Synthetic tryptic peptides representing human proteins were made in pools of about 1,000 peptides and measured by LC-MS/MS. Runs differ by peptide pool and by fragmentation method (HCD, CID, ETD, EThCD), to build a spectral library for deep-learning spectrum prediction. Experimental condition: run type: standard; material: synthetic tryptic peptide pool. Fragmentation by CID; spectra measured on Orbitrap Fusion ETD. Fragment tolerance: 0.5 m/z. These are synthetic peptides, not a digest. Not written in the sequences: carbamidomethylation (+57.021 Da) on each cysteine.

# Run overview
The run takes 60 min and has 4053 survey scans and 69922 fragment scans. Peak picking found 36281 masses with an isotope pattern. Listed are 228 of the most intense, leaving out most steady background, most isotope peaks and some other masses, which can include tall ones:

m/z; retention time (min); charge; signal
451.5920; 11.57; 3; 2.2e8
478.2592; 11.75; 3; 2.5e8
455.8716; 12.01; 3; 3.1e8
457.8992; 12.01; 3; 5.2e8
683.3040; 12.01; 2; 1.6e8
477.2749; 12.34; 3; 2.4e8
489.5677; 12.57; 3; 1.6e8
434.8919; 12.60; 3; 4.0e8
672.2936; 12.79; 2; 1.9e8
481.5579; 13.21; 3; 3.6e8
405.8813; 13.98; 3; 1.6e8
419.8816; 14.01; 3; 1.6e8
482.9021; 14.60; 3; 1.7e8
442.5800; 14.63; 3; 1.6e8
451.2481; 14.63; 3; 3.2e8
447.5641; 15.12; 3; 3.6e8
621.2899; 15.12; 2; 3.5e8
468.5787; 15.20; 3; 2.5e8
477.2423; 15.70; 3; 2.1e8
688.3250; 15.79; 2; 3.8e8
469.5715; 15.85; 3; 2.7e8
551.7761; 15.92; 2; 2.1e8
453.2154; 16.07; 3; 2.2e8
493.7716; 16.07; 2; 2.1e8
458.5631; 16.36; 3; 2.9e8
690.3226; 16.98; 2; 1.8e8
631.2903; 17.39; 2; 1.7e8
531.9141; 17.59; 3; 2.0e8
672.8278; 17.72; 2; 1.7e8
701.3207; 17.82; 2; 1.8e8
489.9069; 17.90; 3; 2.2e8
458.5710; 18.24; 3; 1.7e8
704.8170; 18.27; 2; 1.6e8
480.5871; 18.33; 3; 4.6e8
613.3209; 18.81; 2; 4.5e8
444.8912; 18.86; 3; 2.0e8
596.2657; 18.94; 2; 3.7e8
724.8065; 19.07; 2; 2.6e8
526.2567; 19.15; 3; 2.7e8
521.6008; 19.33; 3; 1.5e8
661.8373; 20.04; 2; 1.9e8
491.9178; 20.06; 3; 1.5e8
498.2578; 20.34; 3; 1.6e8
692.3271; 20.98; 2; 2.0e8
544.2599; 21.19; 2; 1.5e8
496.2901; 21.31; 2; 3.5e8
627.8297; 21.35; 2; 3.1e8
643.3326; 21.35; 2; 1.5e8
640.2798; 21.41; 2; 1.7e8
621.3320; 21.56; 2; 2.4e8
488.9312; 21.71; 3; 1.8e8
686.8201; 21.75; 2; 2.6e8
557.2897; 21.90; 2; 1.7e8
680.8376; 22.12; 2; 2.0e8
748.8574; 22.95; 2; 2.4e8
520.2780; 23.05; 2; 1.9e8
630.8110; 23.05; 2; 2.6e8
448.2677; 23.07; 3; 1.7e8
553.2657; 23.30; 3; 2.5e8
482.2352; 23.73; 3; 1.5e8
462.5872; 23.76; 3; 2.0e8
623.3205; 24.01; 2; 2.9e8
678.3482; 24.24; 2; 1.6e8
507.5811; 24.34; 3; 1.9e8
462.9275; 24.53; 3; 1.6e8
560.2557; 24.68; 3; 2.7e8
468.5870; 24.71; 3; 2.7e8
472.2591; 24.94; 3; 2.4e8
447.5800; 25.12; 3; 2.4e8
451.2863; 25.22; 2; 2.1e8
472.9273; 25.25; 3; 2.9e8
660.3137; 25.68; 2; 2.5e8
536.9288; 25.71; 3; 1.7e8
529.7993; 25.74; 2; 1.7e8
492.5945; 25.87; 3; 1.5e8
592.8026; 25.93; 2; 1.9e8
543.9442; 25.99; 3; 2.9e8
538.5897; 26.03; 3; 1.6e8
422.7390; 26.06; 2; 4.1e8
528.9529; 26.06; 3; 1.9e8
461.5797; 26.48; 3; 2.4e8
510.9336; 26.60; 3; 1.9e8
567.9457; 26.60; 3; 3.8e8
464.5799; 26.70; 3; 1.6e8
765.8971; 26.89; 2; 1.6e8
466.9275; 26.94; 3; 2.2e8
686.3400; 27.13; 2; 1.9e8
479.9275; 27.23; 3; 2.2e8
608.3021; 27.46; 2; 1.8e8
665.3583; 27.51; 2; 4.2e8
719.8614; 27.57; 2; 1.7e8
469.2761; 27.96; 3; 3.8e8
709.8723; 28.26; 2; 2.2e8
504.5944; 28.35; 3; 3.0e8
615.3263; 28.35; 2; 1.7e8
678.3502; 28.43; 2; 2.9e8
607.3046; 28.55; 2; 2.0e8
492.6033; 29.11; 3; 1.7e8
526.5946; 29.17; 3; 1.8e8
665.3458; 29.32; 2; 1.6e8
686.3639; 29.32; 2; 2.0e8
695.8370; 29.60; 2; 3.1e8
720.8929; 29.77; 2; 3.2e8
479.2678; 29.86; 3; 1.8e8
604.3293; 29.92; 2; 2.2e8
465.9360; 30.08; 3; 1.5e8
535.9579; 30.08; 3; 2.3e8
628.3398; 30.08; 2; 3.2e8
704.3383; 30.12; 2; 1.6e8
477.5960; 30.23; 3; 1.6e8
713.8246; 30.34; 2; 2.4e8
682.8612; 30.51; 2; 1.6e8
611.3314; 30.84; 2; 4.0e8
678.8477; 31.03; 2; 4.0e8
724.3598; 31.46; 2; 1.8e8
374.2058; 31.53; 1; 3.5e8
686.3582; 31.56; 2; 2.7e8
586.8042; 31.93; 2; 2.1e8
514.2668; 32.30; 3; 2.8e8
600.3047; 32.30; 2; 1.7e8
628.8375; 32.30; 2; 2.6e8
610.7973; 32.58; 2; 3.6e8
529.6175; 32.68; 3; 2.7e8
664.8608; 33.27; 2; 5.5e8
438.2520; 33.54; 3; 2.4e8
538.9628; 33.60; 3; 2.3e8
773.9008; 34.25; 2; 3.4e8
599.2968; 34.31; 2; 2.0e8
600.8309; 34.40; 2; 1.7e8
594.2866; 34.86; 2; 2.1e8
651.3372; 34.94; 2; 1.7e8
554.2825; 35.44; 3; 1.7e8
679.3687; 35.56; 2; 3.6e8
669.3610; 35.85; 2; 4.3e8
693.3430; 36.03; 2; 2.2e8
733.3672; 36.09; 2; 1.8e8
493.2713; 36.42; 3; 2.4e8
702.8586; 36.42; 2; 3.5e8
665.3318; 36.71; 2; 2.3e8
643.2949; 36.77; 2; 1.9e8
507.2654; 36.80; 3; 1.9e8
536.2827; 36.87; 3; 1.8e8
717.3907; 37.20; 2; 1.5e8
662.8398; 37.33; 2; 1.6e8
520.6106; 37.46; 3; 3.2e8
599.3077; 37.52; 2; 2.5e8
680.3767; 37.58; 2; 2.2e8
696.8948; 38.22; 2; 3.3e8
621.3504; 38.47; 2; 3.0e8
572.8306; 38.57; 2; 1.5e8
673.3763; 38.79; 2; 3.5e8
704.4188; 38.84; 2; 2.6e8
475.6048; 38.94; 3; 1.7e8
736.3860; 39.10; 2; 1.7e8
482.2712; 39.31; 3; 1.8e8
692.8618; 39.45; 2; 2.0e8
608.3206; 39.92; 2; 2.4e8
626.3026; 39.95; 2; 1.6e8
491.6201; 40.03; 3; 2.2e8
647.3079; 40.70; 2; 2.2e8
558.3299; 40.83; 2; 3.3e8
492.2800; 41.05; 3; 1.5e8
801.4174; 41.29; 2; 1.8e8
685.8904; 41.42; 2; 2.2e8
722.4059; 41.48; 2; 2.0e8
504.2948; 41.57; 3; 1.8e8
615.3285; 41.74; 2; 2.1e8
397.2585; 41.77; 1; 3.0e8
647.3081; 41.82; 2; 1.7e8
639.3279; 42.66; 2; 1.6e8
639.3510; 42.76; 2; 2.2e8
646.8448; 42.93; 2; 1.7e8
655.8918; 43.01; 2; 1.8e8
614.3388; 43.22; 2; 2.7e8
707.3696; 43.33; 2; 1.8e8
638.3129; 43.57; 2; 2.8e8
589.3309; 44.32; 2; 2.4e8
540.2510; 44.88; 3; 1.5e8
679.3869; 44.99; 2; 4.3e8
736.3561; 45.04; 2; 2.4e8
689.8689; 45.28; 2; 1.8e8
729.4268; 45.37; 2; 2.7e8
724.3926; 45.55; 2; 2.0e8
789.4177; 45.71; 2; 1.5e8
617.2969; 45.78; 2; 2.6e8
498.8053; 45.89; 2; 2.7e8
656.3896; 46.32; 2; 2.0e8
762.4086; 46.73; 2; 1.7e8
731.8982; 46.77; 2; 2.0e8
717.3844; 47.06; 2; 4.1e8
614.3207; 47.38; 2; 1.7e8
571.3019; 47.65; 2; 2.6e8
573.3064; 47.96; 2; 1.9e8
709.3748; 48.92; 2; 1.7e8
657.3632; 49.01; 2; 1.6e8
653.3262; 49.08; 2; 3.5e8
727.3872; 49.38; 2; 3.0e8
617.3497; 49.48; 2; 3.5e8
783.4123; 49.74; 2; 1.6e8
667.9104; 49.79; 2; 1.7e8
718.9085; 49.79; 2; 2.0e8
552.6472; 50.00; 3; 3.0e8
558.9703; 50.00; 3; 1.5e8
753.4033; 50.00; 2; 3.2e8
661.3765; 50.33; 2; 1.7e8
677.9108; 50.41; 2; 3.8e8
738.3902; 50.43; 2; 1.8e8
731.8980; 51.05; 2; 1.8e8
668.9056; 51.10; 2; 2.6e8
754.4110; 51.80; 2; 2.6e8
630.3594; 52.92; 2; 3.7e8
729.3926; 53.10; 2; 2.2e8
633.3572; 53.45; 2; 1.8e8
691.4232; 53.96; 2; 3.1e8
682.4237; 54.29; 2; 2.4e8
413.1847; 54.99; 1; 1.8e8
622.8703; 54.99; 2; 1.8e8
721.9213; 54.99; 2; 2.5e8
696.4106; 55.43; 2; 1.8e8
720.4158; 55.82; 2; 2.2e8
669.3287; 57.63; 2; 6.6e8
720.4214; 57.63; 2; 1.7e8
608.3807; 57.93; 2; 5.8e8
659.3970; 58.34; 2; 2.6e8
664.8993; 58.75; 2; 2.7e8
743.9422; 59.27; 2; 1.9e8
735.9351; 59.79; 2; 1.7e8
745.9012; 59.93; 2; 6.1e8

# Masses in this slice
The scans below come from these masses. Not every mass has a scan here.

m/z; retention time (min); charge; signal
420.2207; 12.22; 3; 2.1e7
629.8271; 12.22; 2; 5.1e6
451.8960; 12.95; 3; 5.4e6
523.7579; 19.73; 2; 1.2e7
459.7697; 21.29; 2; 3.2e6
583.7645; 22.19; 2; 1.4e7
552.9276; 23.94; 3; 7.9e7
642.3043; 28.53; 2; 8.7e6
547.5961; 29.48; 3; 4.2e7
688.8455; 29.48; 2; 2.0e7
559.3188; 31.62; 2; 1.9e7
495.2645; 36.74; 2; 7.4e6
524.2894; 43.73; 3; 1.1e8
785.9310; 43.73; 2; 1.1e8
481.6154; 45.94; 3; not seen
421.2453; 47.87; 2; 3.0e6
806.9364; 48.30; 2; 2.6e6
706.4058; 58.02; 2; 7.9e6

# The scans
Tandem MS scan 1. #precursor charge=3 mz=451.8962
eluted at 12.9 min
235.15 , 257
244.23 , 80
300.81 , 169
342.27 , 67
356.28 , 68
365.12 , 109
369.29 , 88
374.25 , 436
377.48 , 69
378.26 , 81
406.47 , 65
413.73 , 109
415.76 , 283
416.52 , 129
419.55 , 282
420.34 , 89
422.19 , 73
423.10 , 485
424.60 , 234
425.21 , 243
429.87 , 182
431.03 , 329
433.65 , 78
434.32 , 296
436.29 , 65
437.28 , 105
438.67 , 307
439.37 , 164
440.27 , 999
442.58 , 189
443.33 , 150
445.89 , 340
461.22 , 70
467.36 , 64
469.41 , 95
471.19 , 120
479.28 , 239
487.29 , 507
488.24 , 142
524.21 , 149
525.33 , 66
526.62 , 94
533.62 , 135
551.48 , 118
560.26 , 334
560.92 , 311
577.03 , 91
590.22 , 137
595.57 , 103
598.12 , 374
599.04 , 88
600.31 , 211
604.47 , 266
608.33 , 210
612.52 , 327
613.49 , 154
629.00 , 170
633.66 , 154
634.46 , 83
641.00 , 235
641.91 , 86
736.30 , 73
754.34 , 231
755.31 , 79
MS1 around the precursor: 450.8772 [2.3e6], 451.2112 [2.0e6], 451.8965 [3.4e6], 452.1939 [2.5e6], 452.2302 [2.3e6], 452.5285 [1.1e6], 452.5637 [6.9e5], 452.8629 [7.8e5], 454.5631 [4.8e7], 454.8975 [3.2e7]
Best match: PHSSDTELPKDK
Confidence in the match: 99%
Ion assignments: 487.29 y4; 600.31 y5 +L; 415.76 y7(2+) +TE; 560.26 y10(2+) +SSD; 374.25 y10(3+); 629.00 y11(2+) +H; 235.15 b2 +PH; 524.21 b5 +SSD; 754.34 b7 +TE; 434.32 b8(2+) +L; 604.47 b11(2+) +PKD; 356.28 y6-H2O(2+); 736.30 b7-H2O; 365.12 y6(2+) or b10(3+); 445.89 prec-H2O(3+); 488.24 y4 M+1; 525.33 b5 M+1; 755.31 b7 M+1

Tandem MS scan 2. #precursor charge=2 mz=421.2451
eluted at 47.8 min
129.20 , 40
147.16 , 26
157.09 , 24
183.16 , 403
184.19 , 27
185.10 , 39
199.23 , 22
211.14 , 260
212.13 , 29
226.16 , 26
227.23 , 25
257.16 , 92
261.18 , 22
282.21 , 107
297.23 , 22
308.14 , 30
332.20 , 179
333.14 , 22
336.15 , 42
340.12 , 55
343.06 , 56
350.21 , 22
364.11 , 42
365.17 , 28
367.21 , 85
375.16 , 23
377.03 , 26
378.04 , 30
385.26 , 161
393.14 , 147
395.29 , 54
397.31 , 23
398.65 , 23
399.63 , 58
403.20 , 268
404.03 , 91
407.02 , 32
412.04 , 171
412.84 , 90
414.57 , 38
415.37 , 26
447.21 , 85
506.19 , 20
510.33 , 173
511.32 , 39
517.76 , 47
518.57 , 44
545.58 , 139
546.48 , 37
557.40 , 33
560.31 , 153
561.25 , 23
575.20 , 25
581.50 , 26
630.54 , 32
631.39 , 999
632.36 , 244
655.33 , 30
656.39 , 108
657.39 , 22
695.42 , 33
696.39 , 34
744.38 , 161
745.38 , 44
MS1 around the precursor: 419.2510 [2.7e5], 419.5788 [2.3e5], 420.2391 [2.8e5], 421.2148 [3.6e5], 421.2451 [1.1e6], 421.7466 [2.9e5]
Best match: PLALDANK
Confidence in the match: 99%
Ion assignments: 147.16 y1 +K; 261.18 y2 +N; 332.20 y3 +A; 447.21 y4 +D; 560.31 y5 +L; 631.39 y6 +A; 744.38 y7 +L; 211.14 b2 +PL; 282.21 b3 +A; 395.29 b4 +L; 510.33 b5 +D; 695.42 b7 +AN; 129.20 y1-H2O; 183.16 a2; 511.32 b5 M+1; 561.25 y5 M+1; 632.36 y6 M+1; 745.38 y7 M+1

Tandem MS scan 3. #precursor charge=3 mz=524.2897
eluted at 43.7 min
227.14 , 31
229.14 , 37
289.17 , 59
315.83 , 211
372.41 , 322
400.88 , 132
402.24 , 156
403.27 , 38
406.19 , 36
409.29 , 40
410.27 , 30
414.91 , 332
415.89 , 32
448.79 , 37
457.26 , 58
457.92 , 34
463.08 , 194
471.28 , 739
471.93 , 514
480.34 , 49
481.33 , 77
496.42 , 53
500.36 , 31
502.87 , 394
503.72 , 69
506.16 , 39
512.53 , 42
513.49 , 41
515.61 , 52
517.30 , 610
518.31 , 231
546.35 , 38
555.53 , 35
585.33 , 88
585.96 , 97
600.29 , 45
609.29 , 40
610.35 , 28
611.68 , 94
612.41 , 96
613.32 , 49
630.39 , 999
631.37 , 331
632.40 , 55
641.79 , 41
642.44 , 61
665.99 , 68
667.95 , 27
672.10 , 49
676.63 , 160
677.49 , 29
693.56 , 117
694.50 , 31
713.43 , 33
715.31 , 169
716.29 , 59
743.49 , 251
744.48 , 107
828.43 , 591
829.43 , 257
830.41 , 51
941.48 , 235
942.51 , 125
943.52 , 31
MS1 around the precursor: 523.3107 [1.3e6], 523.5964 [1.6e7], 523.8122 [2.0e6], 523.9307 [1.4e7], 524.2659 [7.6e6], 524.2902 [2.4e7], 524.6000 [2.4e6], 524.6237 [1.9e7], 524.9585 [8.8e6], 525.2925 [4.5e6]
Best match: DIKDENILIDLNR
Confidence in the match: 99%
Ion assignments: 289.17 y2 +NR; 402.24 y3 +L; 517.30 y4 +D; 630.39 y5 +I; 315.83 y5(2+); 743.49 y6 +L; 372.41 y6(2+); 229.14 b2 +DI; 715.31 b6; 828.43 b7 +I; 414.91 b7(2+); 941.48 b8 +L; 471.28 b8(2+); 585.33 b10(2+) +ID; 612.41 y5-H2O; 403.27 y3 M+1; 518.31 y4 M+1; 631.37 y5 M+1; 716.29 b6 M+1; 744.48 y6 M+1; 829.43 b7 M+1; 942.51 b8 M+1

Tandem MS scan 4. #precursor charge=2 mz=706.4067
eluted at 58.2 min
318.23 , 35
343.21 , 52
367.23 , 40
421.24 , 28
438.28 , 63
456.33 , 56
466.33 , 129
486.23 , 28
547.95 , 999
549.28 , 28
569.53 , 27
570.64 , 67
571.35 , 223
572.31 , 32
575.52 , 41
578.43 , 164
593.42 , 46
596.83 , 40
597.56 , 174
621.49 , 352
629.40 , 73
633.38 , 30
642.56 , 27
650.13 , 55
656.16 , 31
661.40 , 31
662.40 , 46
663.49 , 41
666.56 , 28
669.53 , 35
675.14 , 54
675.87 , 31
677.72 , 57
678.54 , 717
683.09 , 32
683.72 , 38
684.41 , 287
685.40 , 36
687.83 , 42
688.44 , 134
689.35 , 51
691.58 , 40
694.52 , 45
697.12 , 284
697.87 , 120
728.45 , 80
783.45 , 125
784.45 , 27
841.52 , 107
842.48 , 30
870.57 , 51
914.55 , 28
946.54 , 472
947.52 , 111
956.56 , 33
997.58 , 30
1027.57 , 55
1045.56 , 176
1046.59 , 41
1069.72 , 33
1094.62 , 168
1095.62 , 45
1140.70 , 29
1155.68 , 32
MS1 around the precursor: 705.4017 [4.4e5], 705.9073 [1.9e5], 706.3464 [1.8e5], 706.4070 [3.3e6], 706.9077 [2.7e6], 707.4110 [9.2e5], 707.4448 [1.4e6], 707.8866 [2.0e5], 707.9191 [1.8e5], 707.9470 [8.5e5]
Best match: LGPVVYVLDLAD[-18.0106]R
Confidence in the match: 85%
Ion assignments: 343.21 y3 +AD[-18.0106]R; 456.33 y4 +L; 571.35 y5 +D; 684.41 y6 +L; 783.45 y7 +V; 946.54 y8 +Y; 1045.56 y9 +V; 621.49 y11(2+) +PV; 367.23 b4; 466.33 b5 +V; 629.40 b6 +Y; 728.45 b7 +V; 841.52 b8 +L; 956.56 b9 +D; 1069.72 b10 +L; 1140.70 b11 +A; 1027.57 y9-H2O; 572.31 y5 M+1; 685.40 y6 M+1; 784.45 y7 M+1; 842.48 b8 M+1; 947.52 y8 M+1; 1046.59 y9 M+1

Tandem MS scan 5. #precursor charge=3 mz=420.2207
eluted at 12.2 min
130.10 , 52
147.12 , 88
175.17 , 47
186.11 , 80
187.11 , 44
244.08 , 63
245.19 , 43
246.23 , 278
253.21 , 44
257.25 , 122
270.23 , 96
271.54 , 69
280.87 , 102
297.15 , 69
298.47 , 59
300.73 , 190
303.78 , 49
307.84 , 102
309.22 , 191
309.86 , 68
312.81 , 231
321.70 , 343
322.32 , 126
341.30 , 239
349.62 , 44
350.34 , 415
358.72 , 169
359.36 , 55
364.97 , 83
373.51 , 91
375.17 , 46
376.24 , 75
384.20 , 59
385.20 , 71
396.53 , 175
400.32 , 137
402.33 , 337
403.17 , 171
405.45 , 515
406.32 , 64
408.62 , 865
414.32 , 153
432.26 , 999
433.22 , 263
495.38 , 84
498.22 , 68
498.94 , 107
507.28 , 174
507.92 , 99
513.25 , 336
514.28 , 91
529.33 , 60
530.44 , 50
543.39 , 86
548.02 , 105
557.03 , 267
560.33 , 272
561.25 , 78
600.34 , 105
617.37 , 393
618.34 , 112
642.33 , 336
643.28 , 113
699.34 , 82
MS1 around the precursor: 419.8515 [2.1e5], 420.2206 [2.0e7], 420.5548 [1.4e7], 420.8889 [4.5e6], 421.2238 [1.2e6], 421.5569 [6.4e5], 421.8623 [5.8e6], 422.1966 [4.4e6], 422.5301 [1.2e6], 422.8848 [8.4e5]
Best match: LRGGEEGQGEVK
Confidence in the match: 99%
Ion assignments: 147.12 y1 +K; 246.23 y2 +V; 375.17 y3 +E; 432.26 y4 +G; 560.33 y5 +Q; 280.87 y5(2+); 617.37 y6 +G; 270.23 b2 +LR; 384.20 b4 +GG; 513.25 b5 +E; 257.25 b5(2+); 642.33 b6 +E; 321.70 b6(2+); 699.34 b7 +G; 350.34 b7(2+); 507.28 b10(2+) +QGE; 557.03 b11(2+) +V; 130.10 y1-NH3; 600.34 y6-NH3; 253.21 b2-NH3; 312.81 b6-H2O(2+); 341.30 b7-H2O(2+); 405.45 b8-H2O(2+); 498.22 b10-H2O(2+); 309.22 y6(2+) or b3-H2O; 495.38 y10(2+) or b5-H2O; 433.22 y4 M+1; 514.28 b5 M+1; 561.25 y5 M+1; 618.34 y6 M+1; 643.28 b6 M+1

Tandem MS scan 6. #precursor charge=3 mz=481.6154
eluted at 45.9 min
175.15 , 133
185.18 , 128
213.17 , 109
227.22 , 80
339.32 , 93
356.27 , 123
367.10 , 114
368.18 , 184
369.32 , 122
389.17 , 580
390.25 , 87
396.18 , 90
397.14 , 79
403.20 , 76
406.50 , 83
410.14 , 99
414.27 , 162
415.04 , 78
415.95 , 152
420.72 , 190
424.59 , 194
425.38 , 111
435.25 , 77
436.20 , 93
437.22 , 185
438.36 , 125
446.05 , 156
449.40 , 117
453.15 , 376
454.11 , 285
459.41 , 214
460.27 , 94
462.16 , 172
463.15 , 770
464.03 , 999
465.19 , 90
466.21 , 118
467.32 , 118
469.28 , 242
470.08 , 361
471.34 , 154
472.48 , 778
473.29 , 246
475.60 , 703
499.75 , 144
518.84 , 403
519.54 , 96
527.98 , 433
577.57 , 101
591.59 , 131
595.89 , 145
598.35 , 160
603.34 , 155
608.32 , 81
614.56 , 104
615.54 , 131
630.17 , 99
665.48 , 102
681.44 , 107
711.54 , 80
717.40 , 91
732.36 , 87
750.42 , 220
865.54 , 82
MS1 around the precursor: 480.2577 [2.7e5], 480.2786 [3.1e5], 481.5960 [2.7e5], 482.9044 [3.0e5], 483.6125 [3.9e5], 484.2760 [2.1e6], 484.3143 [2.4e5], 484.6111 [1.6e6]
Best match: NKLEILETIVDR
Confidence in the match: 98%
Ion assignments: 175.15 y1 +R; 389.17 y3 +VD; 603.34 y5 +TI; 732.36 y6 +E; 598.35 b5; 711.54 b6 +L; 420.72 b7(2+) +E; 527.98 b9(2+) +TI; 577.57 b10(2+) +V; 518.84 b9-H2O(2+); 356.27 b3 or b6(2+); 475.60 prec-H2O(3+); 390.25 y3 M+1

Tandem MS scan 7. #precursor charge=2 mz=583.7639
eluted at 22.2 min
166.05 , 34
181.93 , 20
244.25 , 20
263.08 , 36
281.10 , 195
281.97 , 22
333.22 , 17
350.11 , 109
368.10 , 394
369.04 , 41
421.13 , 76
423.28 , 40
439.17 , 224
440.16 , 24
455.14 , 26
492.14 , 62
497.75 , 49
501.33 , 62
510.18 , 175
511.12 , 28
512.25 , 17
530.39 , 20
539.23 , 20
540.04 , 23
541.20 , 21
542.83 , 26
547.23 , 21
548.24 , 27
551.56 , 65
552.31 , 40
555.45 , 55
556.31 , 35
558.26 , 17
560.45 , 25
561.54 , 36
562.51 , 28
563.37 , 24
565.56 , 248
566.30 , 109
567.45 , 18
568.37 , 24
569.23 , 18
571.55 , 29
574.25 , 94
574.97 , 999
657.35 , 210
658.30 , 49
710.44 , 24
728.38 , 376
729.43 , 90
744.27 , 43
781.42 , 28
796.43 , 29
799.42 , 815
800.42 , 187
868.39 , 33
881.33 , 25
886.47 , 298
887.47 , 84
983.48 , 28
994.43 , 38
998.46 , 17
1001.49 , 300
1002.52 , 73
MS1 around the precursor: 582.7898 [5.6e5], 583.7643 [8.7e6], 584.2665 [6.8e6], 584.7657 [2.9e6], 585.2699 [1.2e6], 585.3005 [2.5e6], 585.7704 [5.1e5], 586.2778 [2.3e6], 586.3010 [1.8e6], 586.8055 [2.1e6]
Best match: TALHYAAASDM[+15.9949]
Confidence in the match: 99%
Ion assignments: 166.05 y1 +M[+15.9949]; 281.10 y2 +D; 368.10 y3 +S; 439.17 y4 +A; 510.18 y5 +A; 744.27 y7 +YA; 881.33 y8 +H; 994.43 y9 +L; 497.75 y9(2+); 423.28 b4; 657.35 b6 +YA; 728.38 b7 +A; 799.42 b8 +A; 886.47 b9 +S; 1001.49 b10 +D; 263.08 y2-H2O; 350.11 y3-H2O; 421.13 y4-H2O; 492.14 y5-H2O; 568.37 b5-H2O; 710.44 b7-H2O; 781.42 b8-H2O; 868.39 b9-H2O; 983.48 b10-H2O; 574.97 prec-H2O(2+); 369.04 y3 M+1; 440.16 y4 M+1; 511.12 y5 M+1; 658.30 b6 M+1; 729.43 b7 M+1; 800.42 b8 M+1; 887.47 b9 M+1; 1002.52 b10 M+1

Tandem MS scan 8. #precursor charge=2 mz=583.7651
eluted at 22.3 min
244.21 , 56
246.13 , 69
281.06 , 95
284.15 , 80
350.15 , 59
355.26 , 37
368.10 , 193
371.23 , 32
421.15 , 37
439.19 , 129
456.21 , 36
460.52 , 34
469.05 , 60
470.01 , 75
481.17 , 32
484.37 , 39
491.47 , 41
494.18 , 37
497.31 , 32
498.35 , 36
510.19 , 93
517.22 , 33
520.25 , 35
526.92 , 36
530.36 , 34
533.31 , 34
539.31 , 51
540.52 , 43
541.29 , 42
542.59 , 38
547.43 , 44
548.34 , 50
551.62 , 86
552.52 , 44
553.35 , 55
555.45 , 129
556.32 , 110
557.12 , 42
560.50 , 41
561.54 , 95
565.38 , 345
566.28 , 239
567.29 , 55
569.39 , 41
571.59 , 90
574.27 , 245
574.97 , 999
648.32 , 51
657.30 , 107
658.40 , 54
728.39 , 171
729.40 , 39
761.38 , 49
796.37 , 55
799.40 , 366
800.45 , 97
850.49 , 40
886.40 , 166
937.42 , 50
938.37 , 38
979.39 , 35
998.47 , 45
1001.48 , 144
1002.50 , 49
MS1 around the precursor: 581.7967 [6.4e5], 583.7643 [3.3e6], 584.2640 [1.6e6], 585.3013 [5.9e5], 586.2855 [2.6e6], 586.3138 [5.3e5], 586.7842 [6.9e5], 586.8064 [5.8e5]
Same precursor as scan 7 and at about the same time. The peaks in common include scan 7's b7, b8, b9, b10, y2, y3, y4 and y5.
Best match: TALHYAAASDM[+15.9949]
Confidence in the match: 99%
Ion assignments: 281.06 y2 +DM[+15.9949]; 368.10 y3 +S; 439.19 y4 +A; 510.19 y5 +A; 657.30 b6; 728.39 b7 +A; 799.40 b8 +A; 886.40 b9 +S; 1001.48 b10 +D; 350.15 y3-H2O; 421.15 y4-H2O; 574.97 prec-H2O(2+); 658.40 b6 M+1; 729.40 b7 M+1; 800.45 b8 M+1; 1002.50 b10 M+1

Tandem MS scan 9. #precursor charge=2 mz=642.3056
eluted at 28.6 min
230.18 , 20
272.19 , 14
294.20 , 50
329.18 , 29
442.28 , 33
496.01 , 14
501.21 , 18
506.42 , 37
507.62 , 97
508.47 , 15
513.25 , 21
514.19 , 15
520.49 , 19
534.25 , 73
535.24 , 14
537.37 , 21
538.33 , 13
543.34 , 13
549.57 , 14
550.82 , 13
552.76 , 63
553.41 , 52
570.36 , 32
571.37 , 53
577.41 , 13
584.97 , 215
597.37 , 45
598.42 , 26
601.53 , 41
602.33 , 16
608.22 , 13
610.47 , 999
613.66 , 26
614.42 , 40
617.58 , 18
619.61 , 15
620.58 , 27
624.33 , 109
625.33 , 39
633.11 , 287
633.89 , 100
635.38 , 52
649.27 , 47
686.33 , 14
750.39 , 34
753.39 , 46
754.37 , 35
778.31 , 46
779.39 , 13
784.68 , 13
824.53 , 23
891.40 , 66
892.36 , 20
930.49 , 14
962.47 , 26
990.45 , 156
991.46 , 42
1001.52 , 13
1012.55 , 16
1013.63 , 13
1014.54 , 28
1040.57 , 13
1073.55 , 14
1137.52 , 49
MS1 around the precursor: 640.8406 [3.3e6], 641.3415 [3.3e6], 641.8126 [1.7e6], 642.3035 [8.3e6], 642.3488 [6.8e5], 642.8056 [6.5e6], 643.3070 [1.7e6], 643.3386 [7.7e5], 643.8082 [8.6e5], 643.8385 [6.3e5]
Best match: DRFDDELVM[+15.9949]K
Confidence in the match: 99%
Ion assignments: 294.20 y2 +M[+15.9949]K; 506.42 y4 +LV; 635.38 y5 +E; 750.39 y6 +D; 584.97 y9(2+) +RFD; 534.25 b4; 649.27 b5 +D; 778.31 b6 +E; 891.40 b7 +L; 990.45 b8 +V; 1137.52 b9 +M[+15.9949]; 962.47 a8; 633.11 prec-H2O(2+); 535.24 b4 M+1; 779.39 b6 M+1; 892.36 b7 M+1; 991.46 b8 M+1

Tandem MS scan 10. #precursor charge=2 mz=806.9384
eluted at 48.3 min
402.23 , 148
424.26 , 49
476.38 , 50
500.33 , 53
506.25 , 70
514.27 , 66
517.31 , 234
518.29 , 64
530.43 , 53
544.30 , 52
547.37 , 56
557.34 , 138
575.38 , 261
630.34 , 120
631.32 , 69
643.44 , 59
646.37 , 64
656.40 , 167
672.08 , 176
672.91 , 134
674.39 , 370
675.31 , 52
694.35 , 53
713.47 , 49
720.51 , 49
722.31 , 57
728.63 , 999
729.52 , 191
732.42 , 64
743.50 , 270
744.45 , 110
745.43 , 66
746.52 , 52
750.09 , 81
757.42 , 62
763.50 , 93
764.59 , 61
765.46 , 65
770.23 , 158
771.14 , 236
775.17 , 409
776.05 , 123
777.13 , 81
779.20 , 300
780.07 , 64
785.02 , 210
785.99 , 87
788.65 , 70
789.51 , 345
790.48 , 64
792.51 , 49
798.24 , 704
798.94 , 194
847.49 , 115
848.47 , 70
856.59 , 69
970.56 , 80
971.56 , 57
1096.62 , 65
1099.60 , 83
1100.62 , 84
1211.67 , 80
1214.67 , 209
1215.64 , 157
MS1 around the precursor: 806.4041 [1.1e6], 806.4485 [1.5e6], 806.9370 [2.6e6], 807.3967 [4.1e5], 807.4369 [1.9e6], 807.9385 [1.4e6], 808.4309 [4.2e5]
Relative to scan 3, the neutral mass is about 42.01 Da heavier. Shared peaks include that scan's y3, y4, y5 and y6. Shifted by that mass: scan 3's b6 to 757.42.
Best match: [+42.0106]-DIKDENILIDLNR
Confidence in the match: 80%
Ion assignments: 402.23 y3 +LNR; 517.31 y4 +D; 630.34 y5 +I; 743.50 y6 +L; 856.59 y7 +I; 970.56 y8 +N; 1099.60 y9 +E; 1214.67 y10 +D; 672.08 y11(2+) +K; 728.63 y12(2+) +I; 514.27 b4; 643.44 b5 +E; 757.42 b6 +N; 1096.62 b9 +ILI; 1211.67 b10 +D; 500.33 y4-NH3; 798.24 prec-H2O(2+); 518.29 y4 M+1; 744.45 y6 M+1; 971.56 y8 M+1; 1215.64 y10 M+1

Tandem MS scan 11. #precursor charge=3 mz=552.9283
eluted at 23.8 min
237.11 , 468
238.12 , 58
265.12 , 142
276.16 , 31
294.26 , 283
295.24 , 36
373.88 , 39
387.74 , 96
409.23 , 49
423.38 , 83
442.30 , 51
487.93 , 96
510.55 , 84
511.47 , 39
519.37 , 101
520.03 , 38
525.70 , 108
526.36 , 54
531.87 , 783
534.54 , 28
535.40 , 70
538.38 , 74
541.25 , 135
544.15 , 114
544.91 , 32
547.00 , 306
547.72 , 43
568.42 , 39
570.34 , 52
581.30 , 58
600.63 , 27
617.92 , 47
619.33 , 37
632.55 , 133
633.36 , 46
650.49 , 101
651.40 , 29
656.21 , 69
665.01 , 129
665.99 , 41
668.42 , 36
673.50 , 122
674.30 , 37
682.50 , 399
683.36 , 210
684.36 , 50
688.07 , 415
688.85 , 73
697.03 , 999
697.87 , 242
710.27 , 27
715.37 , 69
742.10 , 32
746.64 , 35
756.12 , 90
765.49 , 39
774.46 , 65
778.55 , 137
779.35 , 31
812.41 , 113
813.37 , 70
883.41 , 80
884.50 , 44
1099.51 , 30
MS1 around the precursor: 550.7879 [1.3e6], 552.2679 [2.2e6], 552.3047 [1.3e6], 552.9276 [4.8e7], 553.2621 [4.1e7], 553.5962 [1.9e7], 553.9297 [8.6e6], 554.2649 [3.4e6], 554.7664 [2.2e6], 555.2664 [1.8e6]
Best match: TYEKDHAELM[+15.9949]EFK
Confidence in the match: 99%
Ion assignments: 294.26 y2 +FK; 570.34 y4 +M[+15.9949]E; 683.36 y5 +L; 812.41 y6 +E; 883.41 y7 +A; 442.30 y7(2+); 510.55 y8(2+) +H; 568.42 y9(2+) +D; 632.55 y10(2+) +K; 697.03 y11(2+) +E; 778.55 y12(2+) +Y; 519.37 y12(3+); 265.12 b2 +TY; 774.46 b6; 387.74 b6(2+); 487.93 b8(2+) +AE; 544.15 b9(2+) +L; 617.92 b10(2+) +M[+15.9949]; 682.50 b11(2+) +E; 756.12 b12(2+) +F; 276.16 y2-H2O; 688.07 y11-H2O(2+); 619.33 b5-H2O; 673.50 b11-H2O(2+); 237.11 a2; 423.38 b7(2+) or y3; 547.00 prec-H2O(3+); 684.36 y5 M+1; 813.37 y6 M+1; 884.50 y7 M+1

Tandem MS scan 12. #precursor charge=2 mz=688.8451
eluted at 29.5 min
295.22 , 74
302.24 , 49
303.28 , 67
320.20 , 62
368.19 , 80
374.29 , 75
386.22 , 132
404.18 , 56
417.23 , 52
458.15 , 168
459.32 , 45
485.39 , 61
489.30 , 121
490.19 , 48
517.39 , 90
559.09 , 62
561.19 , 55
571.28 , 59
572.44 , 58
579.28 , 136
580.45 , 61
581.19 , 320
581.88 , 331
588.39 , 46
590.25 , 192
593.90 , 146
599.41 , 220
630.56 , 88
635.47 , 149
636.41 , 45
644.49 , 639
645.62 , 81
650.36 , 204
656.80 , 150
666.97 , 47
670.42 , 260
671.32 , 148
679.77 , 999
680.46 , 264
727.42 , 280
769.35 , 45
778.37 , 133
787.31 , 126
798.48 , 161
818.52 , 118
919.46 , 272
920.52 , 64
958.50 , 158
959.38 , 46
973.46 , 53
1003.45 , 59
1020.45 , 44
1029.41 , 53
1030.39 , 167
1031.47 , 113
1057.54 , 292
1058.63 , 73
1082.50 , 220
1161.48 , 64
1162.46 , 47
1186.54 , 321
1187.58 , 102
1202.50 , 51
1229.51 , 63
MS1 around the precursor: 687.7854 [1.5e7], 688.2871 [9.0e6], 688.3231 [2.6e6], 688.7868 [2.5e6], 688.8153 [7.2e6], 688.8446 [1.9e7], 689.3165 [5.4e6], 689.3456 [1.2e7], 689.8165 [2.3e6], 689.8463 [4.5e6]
Best match: KVEELQACVETA
Confidence in the match: 99%
Ion assignments: 320.20 y3 +ETA; 579.28 y5 +CV; 650.36 y6 +A; 778.37 y7 +Q; 1020.45 y9 +EL; 599.41 b5; 727.42 b6 +Q; 798.48 b7 +A; 958.50 b8 +C; 1057.54 b9 +V; 1186.54 b10 +E; 593.90 b10(2+); 644.49 b11(2+) +T; 302.24 y3-H2O; 561.19 y5-H2O; 1003.45 y9-NH3; 571.28 a5; 679.77 prec-H2O(2+); 580.45 y5 M+1; 959.38 b8 M+1; 1058.63 b9 M+1; 1187.58 b10 M+1

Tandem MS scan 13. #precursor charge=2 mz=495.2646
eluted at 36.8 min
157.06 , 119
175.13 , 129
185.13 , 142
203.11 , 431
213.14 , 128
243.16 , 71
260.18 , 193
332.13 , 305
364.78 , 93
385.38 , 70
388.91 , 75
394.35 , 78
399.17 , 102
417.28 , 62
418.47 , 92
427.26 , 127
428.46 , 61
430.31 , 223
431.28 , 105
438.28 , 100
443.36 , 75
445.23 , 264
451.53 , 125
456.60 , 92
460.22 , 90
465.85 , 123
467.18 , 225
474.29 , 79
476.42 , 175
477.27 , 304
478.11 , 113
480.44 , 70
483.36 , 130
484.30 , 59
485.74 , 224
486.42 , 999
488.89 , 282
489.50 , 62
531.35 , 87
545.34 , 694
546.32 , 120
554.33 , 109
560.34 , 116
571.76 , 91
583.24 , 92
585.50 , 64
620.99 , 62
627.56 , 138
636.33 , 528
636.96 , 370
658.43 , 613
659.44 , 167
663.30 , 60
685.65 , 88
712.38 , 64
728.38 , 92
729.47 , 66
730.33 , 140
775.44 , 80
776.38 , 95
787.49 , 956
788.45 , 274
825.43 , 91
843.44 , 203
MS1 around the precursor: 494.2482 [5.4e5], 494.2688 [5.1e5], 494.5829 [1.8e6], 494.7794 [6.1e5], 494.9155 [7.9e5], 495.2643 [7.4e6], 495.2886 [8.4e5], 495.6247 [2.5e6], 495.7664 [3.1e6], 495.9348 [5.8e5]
Best match: SDELDGIIK
Confidence in the match: 99%
Ion assignments: 260.18 y2 +IK; 430.31 y4 +GI; 545.34 y5 +D; 658.43 y6 +L; 787.49 y7 +E; 394.35 y7(2+); 203.11 b2 +SD; 332.13 b3 +E; 445.23 b4 +L; 560.34 b5 +D; 730.33 b7 +GI; 843.44 b8 +I; 243.16 y2-NH3; 385.38 y7-H2O(2+); 185.13 b2-H2O; 427.26 b4-H2O; 712.38 b7-H2O; 825.43 b8-H2O; 175.13 a2; 417.28 a4; 486.42 prec-H2O(2+); 546.32 y5 M+1; 659.44 y6 M+1; 788.45 y7 M+1

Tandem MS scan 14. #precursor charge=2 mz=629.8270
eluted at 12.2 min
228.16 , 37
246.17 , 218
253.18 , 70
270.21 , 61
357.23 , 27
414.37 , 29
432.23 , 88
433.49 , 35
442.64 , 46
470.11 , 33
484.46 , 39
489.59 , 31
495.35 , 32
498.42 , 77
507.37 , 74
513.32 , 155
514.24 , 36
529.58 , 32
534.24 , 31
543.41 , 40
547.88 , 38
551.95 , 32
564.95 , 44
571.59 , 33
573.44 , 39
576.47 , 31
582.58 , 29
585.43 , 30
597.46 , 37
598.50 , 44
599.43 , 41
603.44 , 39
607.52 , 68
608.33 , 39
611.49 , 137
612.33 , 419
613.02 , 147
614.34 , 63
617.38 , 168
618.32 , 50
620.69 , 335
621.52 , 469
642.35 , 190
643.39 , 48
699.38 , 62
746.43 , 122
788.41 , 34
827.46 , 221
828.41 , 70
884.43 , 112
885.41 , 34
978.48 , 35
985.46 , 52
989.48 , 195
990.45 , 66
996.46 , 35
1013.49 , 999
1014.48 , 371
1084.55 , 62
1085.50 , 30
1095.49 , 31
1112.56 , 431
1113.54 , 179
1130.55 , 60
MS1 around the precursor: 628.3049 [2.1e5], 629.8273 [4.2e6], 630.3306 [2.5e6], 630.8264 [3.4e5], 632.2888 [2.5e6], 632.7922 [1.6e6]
The same neutral mass as scan 5, in a different charge state and at about the same time. The peaks in common include that scan's b2, b5, b6, b7, y2, y4 and y6.
Best match: LRGGEEGQGEVK
Confidence in the match: 99%
Ion assignments: 246.17 y2 +VK; 432.23 y4 +GE; 617.38 y6 +GQ; 746.43 y7 +E; 989.48 y10 +GGE; 573.44 y11(2+) +R; 270.21 b2 +LR; 513.32 b5 +GGE; 642.35 b6 +E; 699.38 b7 +G; 827.46 b8 +Q; 884.43 b9 +G; 1013.49 b10 +E; 1112.56 b11 +V; 228.16 y2-H2O; 357.23 y3-H2O; 253.18 b2-NH3; 996.46 b10-NH3; 1095.49 b11-NH3; 614.34 a6; 985.46 a10; 1084.55 a11; 620.69 prec-H2O(2+); 514.24 b5 M+1; 618.32 y6 M+1; 643.39 b6 M+1; 828.41 b8 M+1; 885.41 b9 M+1; 990.45 y10 M+1; 1014.48 b10 M+1; 1113.54 b11 M+1

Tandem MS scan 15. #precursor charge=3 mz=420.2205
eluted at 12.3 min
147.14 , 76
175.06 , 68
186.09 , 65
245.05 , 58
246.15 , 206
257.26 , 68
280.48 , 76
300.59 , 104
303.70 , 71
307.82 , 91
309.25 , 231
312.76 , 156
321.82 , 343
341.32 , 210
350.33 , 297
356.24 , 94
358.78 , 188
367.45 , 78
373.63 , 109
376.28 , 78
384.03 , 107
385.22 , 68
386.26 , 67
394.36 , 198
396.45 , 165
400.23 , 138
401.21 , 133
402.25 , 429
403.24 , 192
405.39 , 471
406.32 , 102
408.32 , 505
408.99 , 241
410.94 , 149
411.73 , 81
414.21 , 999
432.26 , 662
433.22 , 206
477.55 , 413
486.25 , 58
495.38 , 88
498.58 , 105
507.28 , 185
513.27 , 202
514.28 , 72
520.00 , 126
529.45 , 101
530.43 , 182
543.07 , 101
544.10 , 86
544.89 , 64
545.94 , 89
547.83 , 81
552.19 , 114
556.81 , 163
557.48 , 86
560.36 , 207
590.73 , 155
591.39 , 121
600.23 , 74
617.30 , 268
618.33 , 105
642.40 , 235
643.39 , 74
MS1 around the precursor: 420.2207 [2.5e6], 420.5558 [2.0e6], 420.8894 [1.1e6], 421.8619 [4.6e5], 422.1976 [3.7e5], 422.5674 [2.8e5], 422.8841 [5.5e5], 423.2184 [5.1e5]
Same neutral mass as scan 14, at another charge and at about the same time. Recurring here: scan 14's b5, b6, y2, y4 and y6.
Best match: LRGGEEGQGEVK
Confidence in the match: 99%
Ion assignments: 147.14 y1 +K; 246.15 y2 +V; 432.26 y4 +GE; 560.36 y5 +Q; 617.30 y6 +G; 373.63 y7(2+) +E; 495.38 y10(2+) +GGE; 513.27 b5; 257.26 b5(2+); 642.40 b6 +E; 321.82 b6(2+); 350.33 b7(2+) +G; 507.28 b10(2+) +QGE; 556.81 b11(2+) +V; 486.25 y10-H2O(2+); 405.39 b8-H2O(2+); 356.24 a4; 309.25 b3-H2O or y6(2+); 433.22 y4 M+1; 514.28 b5 M+1; 618.33 y6 M+1; 643.39 b6 M+1

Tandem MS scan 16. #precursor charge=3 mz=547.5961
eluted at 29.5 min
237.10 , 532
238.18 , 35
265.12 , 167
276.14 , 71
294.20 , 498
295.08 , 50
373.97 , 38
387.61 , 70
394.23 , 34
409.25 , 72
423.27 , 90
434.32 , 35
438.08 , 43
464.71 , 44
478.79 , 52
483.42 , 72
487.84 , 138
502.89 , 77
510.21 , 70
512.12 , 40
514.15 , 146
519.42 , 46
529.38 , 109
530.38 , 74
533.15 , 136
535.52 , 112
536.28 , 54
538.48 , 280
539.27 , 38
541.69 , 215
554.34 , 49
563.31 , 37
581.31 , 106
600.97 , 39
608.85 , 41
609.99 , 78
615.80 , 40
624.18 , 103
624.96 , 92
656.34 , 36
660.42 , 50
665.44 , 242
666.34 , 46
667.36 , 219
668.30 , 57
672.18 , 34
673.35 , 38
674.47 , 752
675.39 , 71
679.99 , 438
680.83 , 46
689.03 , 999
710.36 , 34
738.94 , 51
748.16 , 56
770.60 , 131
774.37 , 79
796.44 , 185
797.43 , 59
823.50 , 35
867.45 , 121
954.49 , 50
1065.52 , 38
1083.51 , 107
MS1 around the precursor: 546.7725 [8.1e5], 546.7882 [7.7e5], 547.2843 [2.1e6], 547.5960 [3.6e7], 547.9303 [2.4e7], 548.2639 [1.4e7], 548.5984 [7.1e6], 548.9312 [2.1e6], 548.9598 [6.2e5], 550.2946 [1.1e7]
Compared with scan 11, this peptide measures about 16.00 Da lighter. The peaks in common include that scan's b2, b6, b8(2+) and y2. Shifted by that mass, divided by the ion's charge: scan 11's b10(2+) to 609.99, b11(2+) to 674.47, y4 to 554.34, y5 to 667.36, y6 to 796.44.
Best match: TYEKDHAELMEFK
Confidence in the match: 99%
Ion assignments: 294.20 y2 +FK; 423.27 y3 +E; 554.34 y4 +M; 667.36 y5 +L; 796.44 y6 +E; 867.45 y7 +A; 434.32 y7(2+); 502.89 y8(2+) +H; 624.18 y10(2+) +KD; 689.03 y11(2+) +E; 770.60 y12(2+) +Y; 514.15 y12(3+); 265.12 b2 +TY; 394.23 b3 +E; 774.37 b6 +KDH; 487.84 b8(2+) +AE; 609.99 b10(2+) +LM; 674.47 b11(2+) +E; 679.99 y11-H2O(2+); 535.52 b9-H2O(2+); 665.44 b11-H2O(2+); 237.10 a2; 541.69 prec-H2O(3+); 668.30 y5 M+1; 797.43 y6 M+1

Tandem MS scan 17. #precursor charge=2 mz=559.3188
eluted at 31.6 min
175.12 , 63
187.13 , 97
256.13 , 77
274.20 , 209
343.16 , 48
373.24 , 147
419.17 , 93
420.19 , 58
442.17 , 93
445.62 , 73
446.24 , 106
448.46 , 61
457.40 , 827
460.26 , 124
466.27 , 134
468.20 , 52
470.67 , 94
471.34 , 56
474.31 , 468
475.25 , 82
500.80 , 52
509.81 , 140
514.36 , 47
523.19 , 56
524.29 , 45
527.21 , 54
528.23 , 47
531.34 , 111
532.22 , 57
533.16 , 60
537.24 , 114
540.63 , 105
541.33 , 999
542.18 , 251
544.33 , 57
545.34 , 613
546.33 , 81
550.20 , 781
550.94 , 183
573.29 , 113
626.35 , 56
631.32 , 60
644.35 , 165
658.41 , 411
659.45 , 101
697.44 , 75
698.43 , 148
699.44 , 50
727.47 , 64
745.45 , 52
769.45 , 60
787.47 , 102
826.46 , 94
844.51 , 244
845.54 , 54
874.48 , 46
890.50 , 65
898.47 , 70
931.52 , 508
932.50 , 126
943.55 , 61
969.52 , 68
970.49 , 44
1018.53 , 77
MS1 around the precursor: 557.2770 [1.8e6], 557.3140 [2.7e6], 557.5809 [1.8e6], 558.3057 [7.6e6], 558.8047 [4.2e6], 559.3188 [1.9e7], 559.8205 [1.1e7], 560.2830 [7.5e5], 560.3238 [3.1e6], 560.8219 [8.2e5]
Best match: VSSGELATVVR
Confidence in the match: 99%
Ion assignments: 175.12 y1 +R; 373.24 y3 +VV; 474.31 y4 +T; 545.34 y5 +A; 658.41 y6 +L; 787.47 y7 +E; 844.51 y8 +G; 931.52 y9 +S; 466.27 y9(2+); 1018.53 y10 +S; 509.81 y10(2+); 187.13 b2 +VS; 460.26 b5 +SGE; 573.29 b6 +L; 644.35 b7 +A; 745.45 b8 +T; 943.55 b10 +VV; 769.45 y7-H2O; 442.17 b5-H2O; 626.35 b7-H2O; 727.47 b8-H2O; 274.20 y2 or b3; 826.46 b9-H2O or y8-H2O; 550.20 prec-H2O(2+); 475.25 y4 M+1; 546.33 y5 M+1; 659.45 y6 M+1; 845.54 y8 M+1; 932.50 y9 M+1

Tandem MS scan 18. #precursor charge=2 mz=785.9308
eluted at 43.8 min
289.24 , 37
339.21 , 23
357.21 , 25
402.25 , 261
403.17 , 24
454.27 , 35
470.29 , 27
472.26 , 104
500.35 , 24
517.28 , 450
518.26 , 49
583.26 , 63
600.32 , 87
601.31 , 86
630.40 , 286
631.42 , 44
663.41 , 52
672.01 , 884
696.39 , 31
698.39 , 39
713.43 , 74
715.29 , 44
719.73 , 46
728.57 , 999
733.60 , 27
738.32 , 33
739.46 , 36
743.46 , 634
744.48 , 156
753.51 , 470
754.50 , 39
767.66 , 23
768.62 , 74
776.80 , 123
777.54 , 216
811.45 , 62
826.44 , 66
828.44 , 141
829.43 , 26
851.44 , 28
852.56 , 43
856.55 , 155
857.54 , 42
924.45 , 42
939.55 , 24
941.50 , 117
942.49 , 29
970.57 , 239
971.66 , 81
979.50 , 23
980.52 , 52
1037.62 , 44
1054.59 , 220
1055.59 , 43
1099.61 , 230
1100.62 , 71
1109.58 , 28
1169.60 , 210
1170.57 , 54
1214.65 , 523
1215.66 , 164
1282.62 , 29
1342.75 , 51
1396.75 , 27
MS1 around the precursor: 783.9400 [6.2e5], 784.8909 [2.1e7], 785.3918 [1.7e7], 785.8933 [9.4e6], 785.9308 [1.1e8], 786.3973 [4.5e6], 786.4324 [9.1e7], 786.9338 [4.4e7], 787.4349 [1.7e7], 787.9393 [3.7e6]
The same neutral mass as scan 3, at another charge and at about the same time. Shared peaks include scan 3's b6, b7, b8, y2, y3, y4, y5 and y6.
Best match: DIKDENILIDLNR
Confidence in the match: 99%
Ion assignments: 289.24 y2 +NR; 402.25 y3 +L; 517.28 y4 +D; 630.40 y5 +I; 743.46 y6 +L; 856.55 y7 +I; 970.57 y8 +N; 1099.61 y9 +E; 1214.65 y10 +D; 1342.75 y11 +K; 672.01 y11(2+); 728.57 y12(2+) +I; 357.21 b3 +DIK; 472.26 b4 +D; 601.31 b5 +E; 715.29 b6 +N; 828.44 b7 +I; 941.50 b8 +L; 1054.59 b9 +I; 1169.60 b10 +D; 1282.62 b11 +L; 1396.75 b12 +N; 500.35 y4-NH3; 339.21 b3-H2O; 454.27 b4-H2O; 583.26 b5-H2O; 698.39 b6-NH3; 811.45 b7-NH3; 924.45 b8-NH3; 1037.62 b9-NH3; 776.80 prec-H2O(2+); 403.17 y3 M+1; 518.26 y4 M+1; 631.42 y5 M+1; 744.48 y6 M+1; 829.43 b7 M+1; 857.54 y7 M+1; 942.49 b8 M+1; 971.66 y8 M+1; 1055.59 b9 M+1; 1100.62 y9 M+1; 1170.57 b10 M+1; 1215.66 y10 M+1

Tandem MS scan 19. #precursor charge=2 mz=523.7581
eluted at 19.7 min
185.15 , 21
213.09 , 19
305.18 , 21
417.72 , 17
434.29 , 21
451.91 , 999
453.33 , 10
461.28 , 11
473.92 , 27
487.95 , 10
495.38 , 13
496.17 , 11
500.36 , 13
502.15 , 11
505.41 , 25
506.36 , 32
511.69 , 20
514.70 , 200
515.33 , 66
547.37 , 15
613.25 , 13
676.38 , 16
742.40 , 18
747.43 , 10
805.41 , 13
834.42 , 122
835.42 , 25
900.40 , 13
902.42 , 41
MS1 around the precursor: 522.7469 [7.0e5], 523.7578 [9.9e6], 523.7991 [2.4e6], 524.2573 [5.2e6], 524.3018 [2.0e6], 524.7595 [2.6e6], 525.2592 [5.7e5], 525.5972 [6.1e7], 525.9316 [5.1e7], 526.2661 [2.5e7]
Best match: none found

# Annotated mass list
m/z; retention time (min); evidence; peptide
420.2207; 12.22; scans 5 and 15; LRGGEEGQGEVK
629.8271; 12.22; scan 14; LRGGEEGQGEVK
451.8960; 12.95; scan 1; PHSSDTELPKDK
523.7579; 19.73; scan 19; unknown
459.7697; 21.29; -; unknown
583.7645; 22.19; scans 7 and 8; TALHYAAASDM[+15.9949]
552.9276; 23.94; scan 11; TYEKDHAELM[+15.9949]EFK
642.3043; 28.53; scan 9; DRFDDELVM[+15.9949]K
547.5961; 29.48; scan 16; TYEKDHAELMEFK
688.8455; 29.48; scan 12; KVEELQACVETA
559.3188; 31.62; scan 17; VSSGELATVVR
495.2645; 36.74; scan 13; SDELDGIIK
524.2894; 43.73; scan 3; DIKDENILIDLNR
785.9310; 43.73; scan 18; DIKDENILIDLNR
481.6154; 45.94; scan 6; NKLEILETIVDR
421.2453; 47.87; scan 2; PLALDANK
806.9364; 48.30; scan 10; [+42.0106]-DIKDENILIDLNR (uncertain)
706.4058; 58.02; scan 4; LGPVVYVLDLAD[-18.0106]R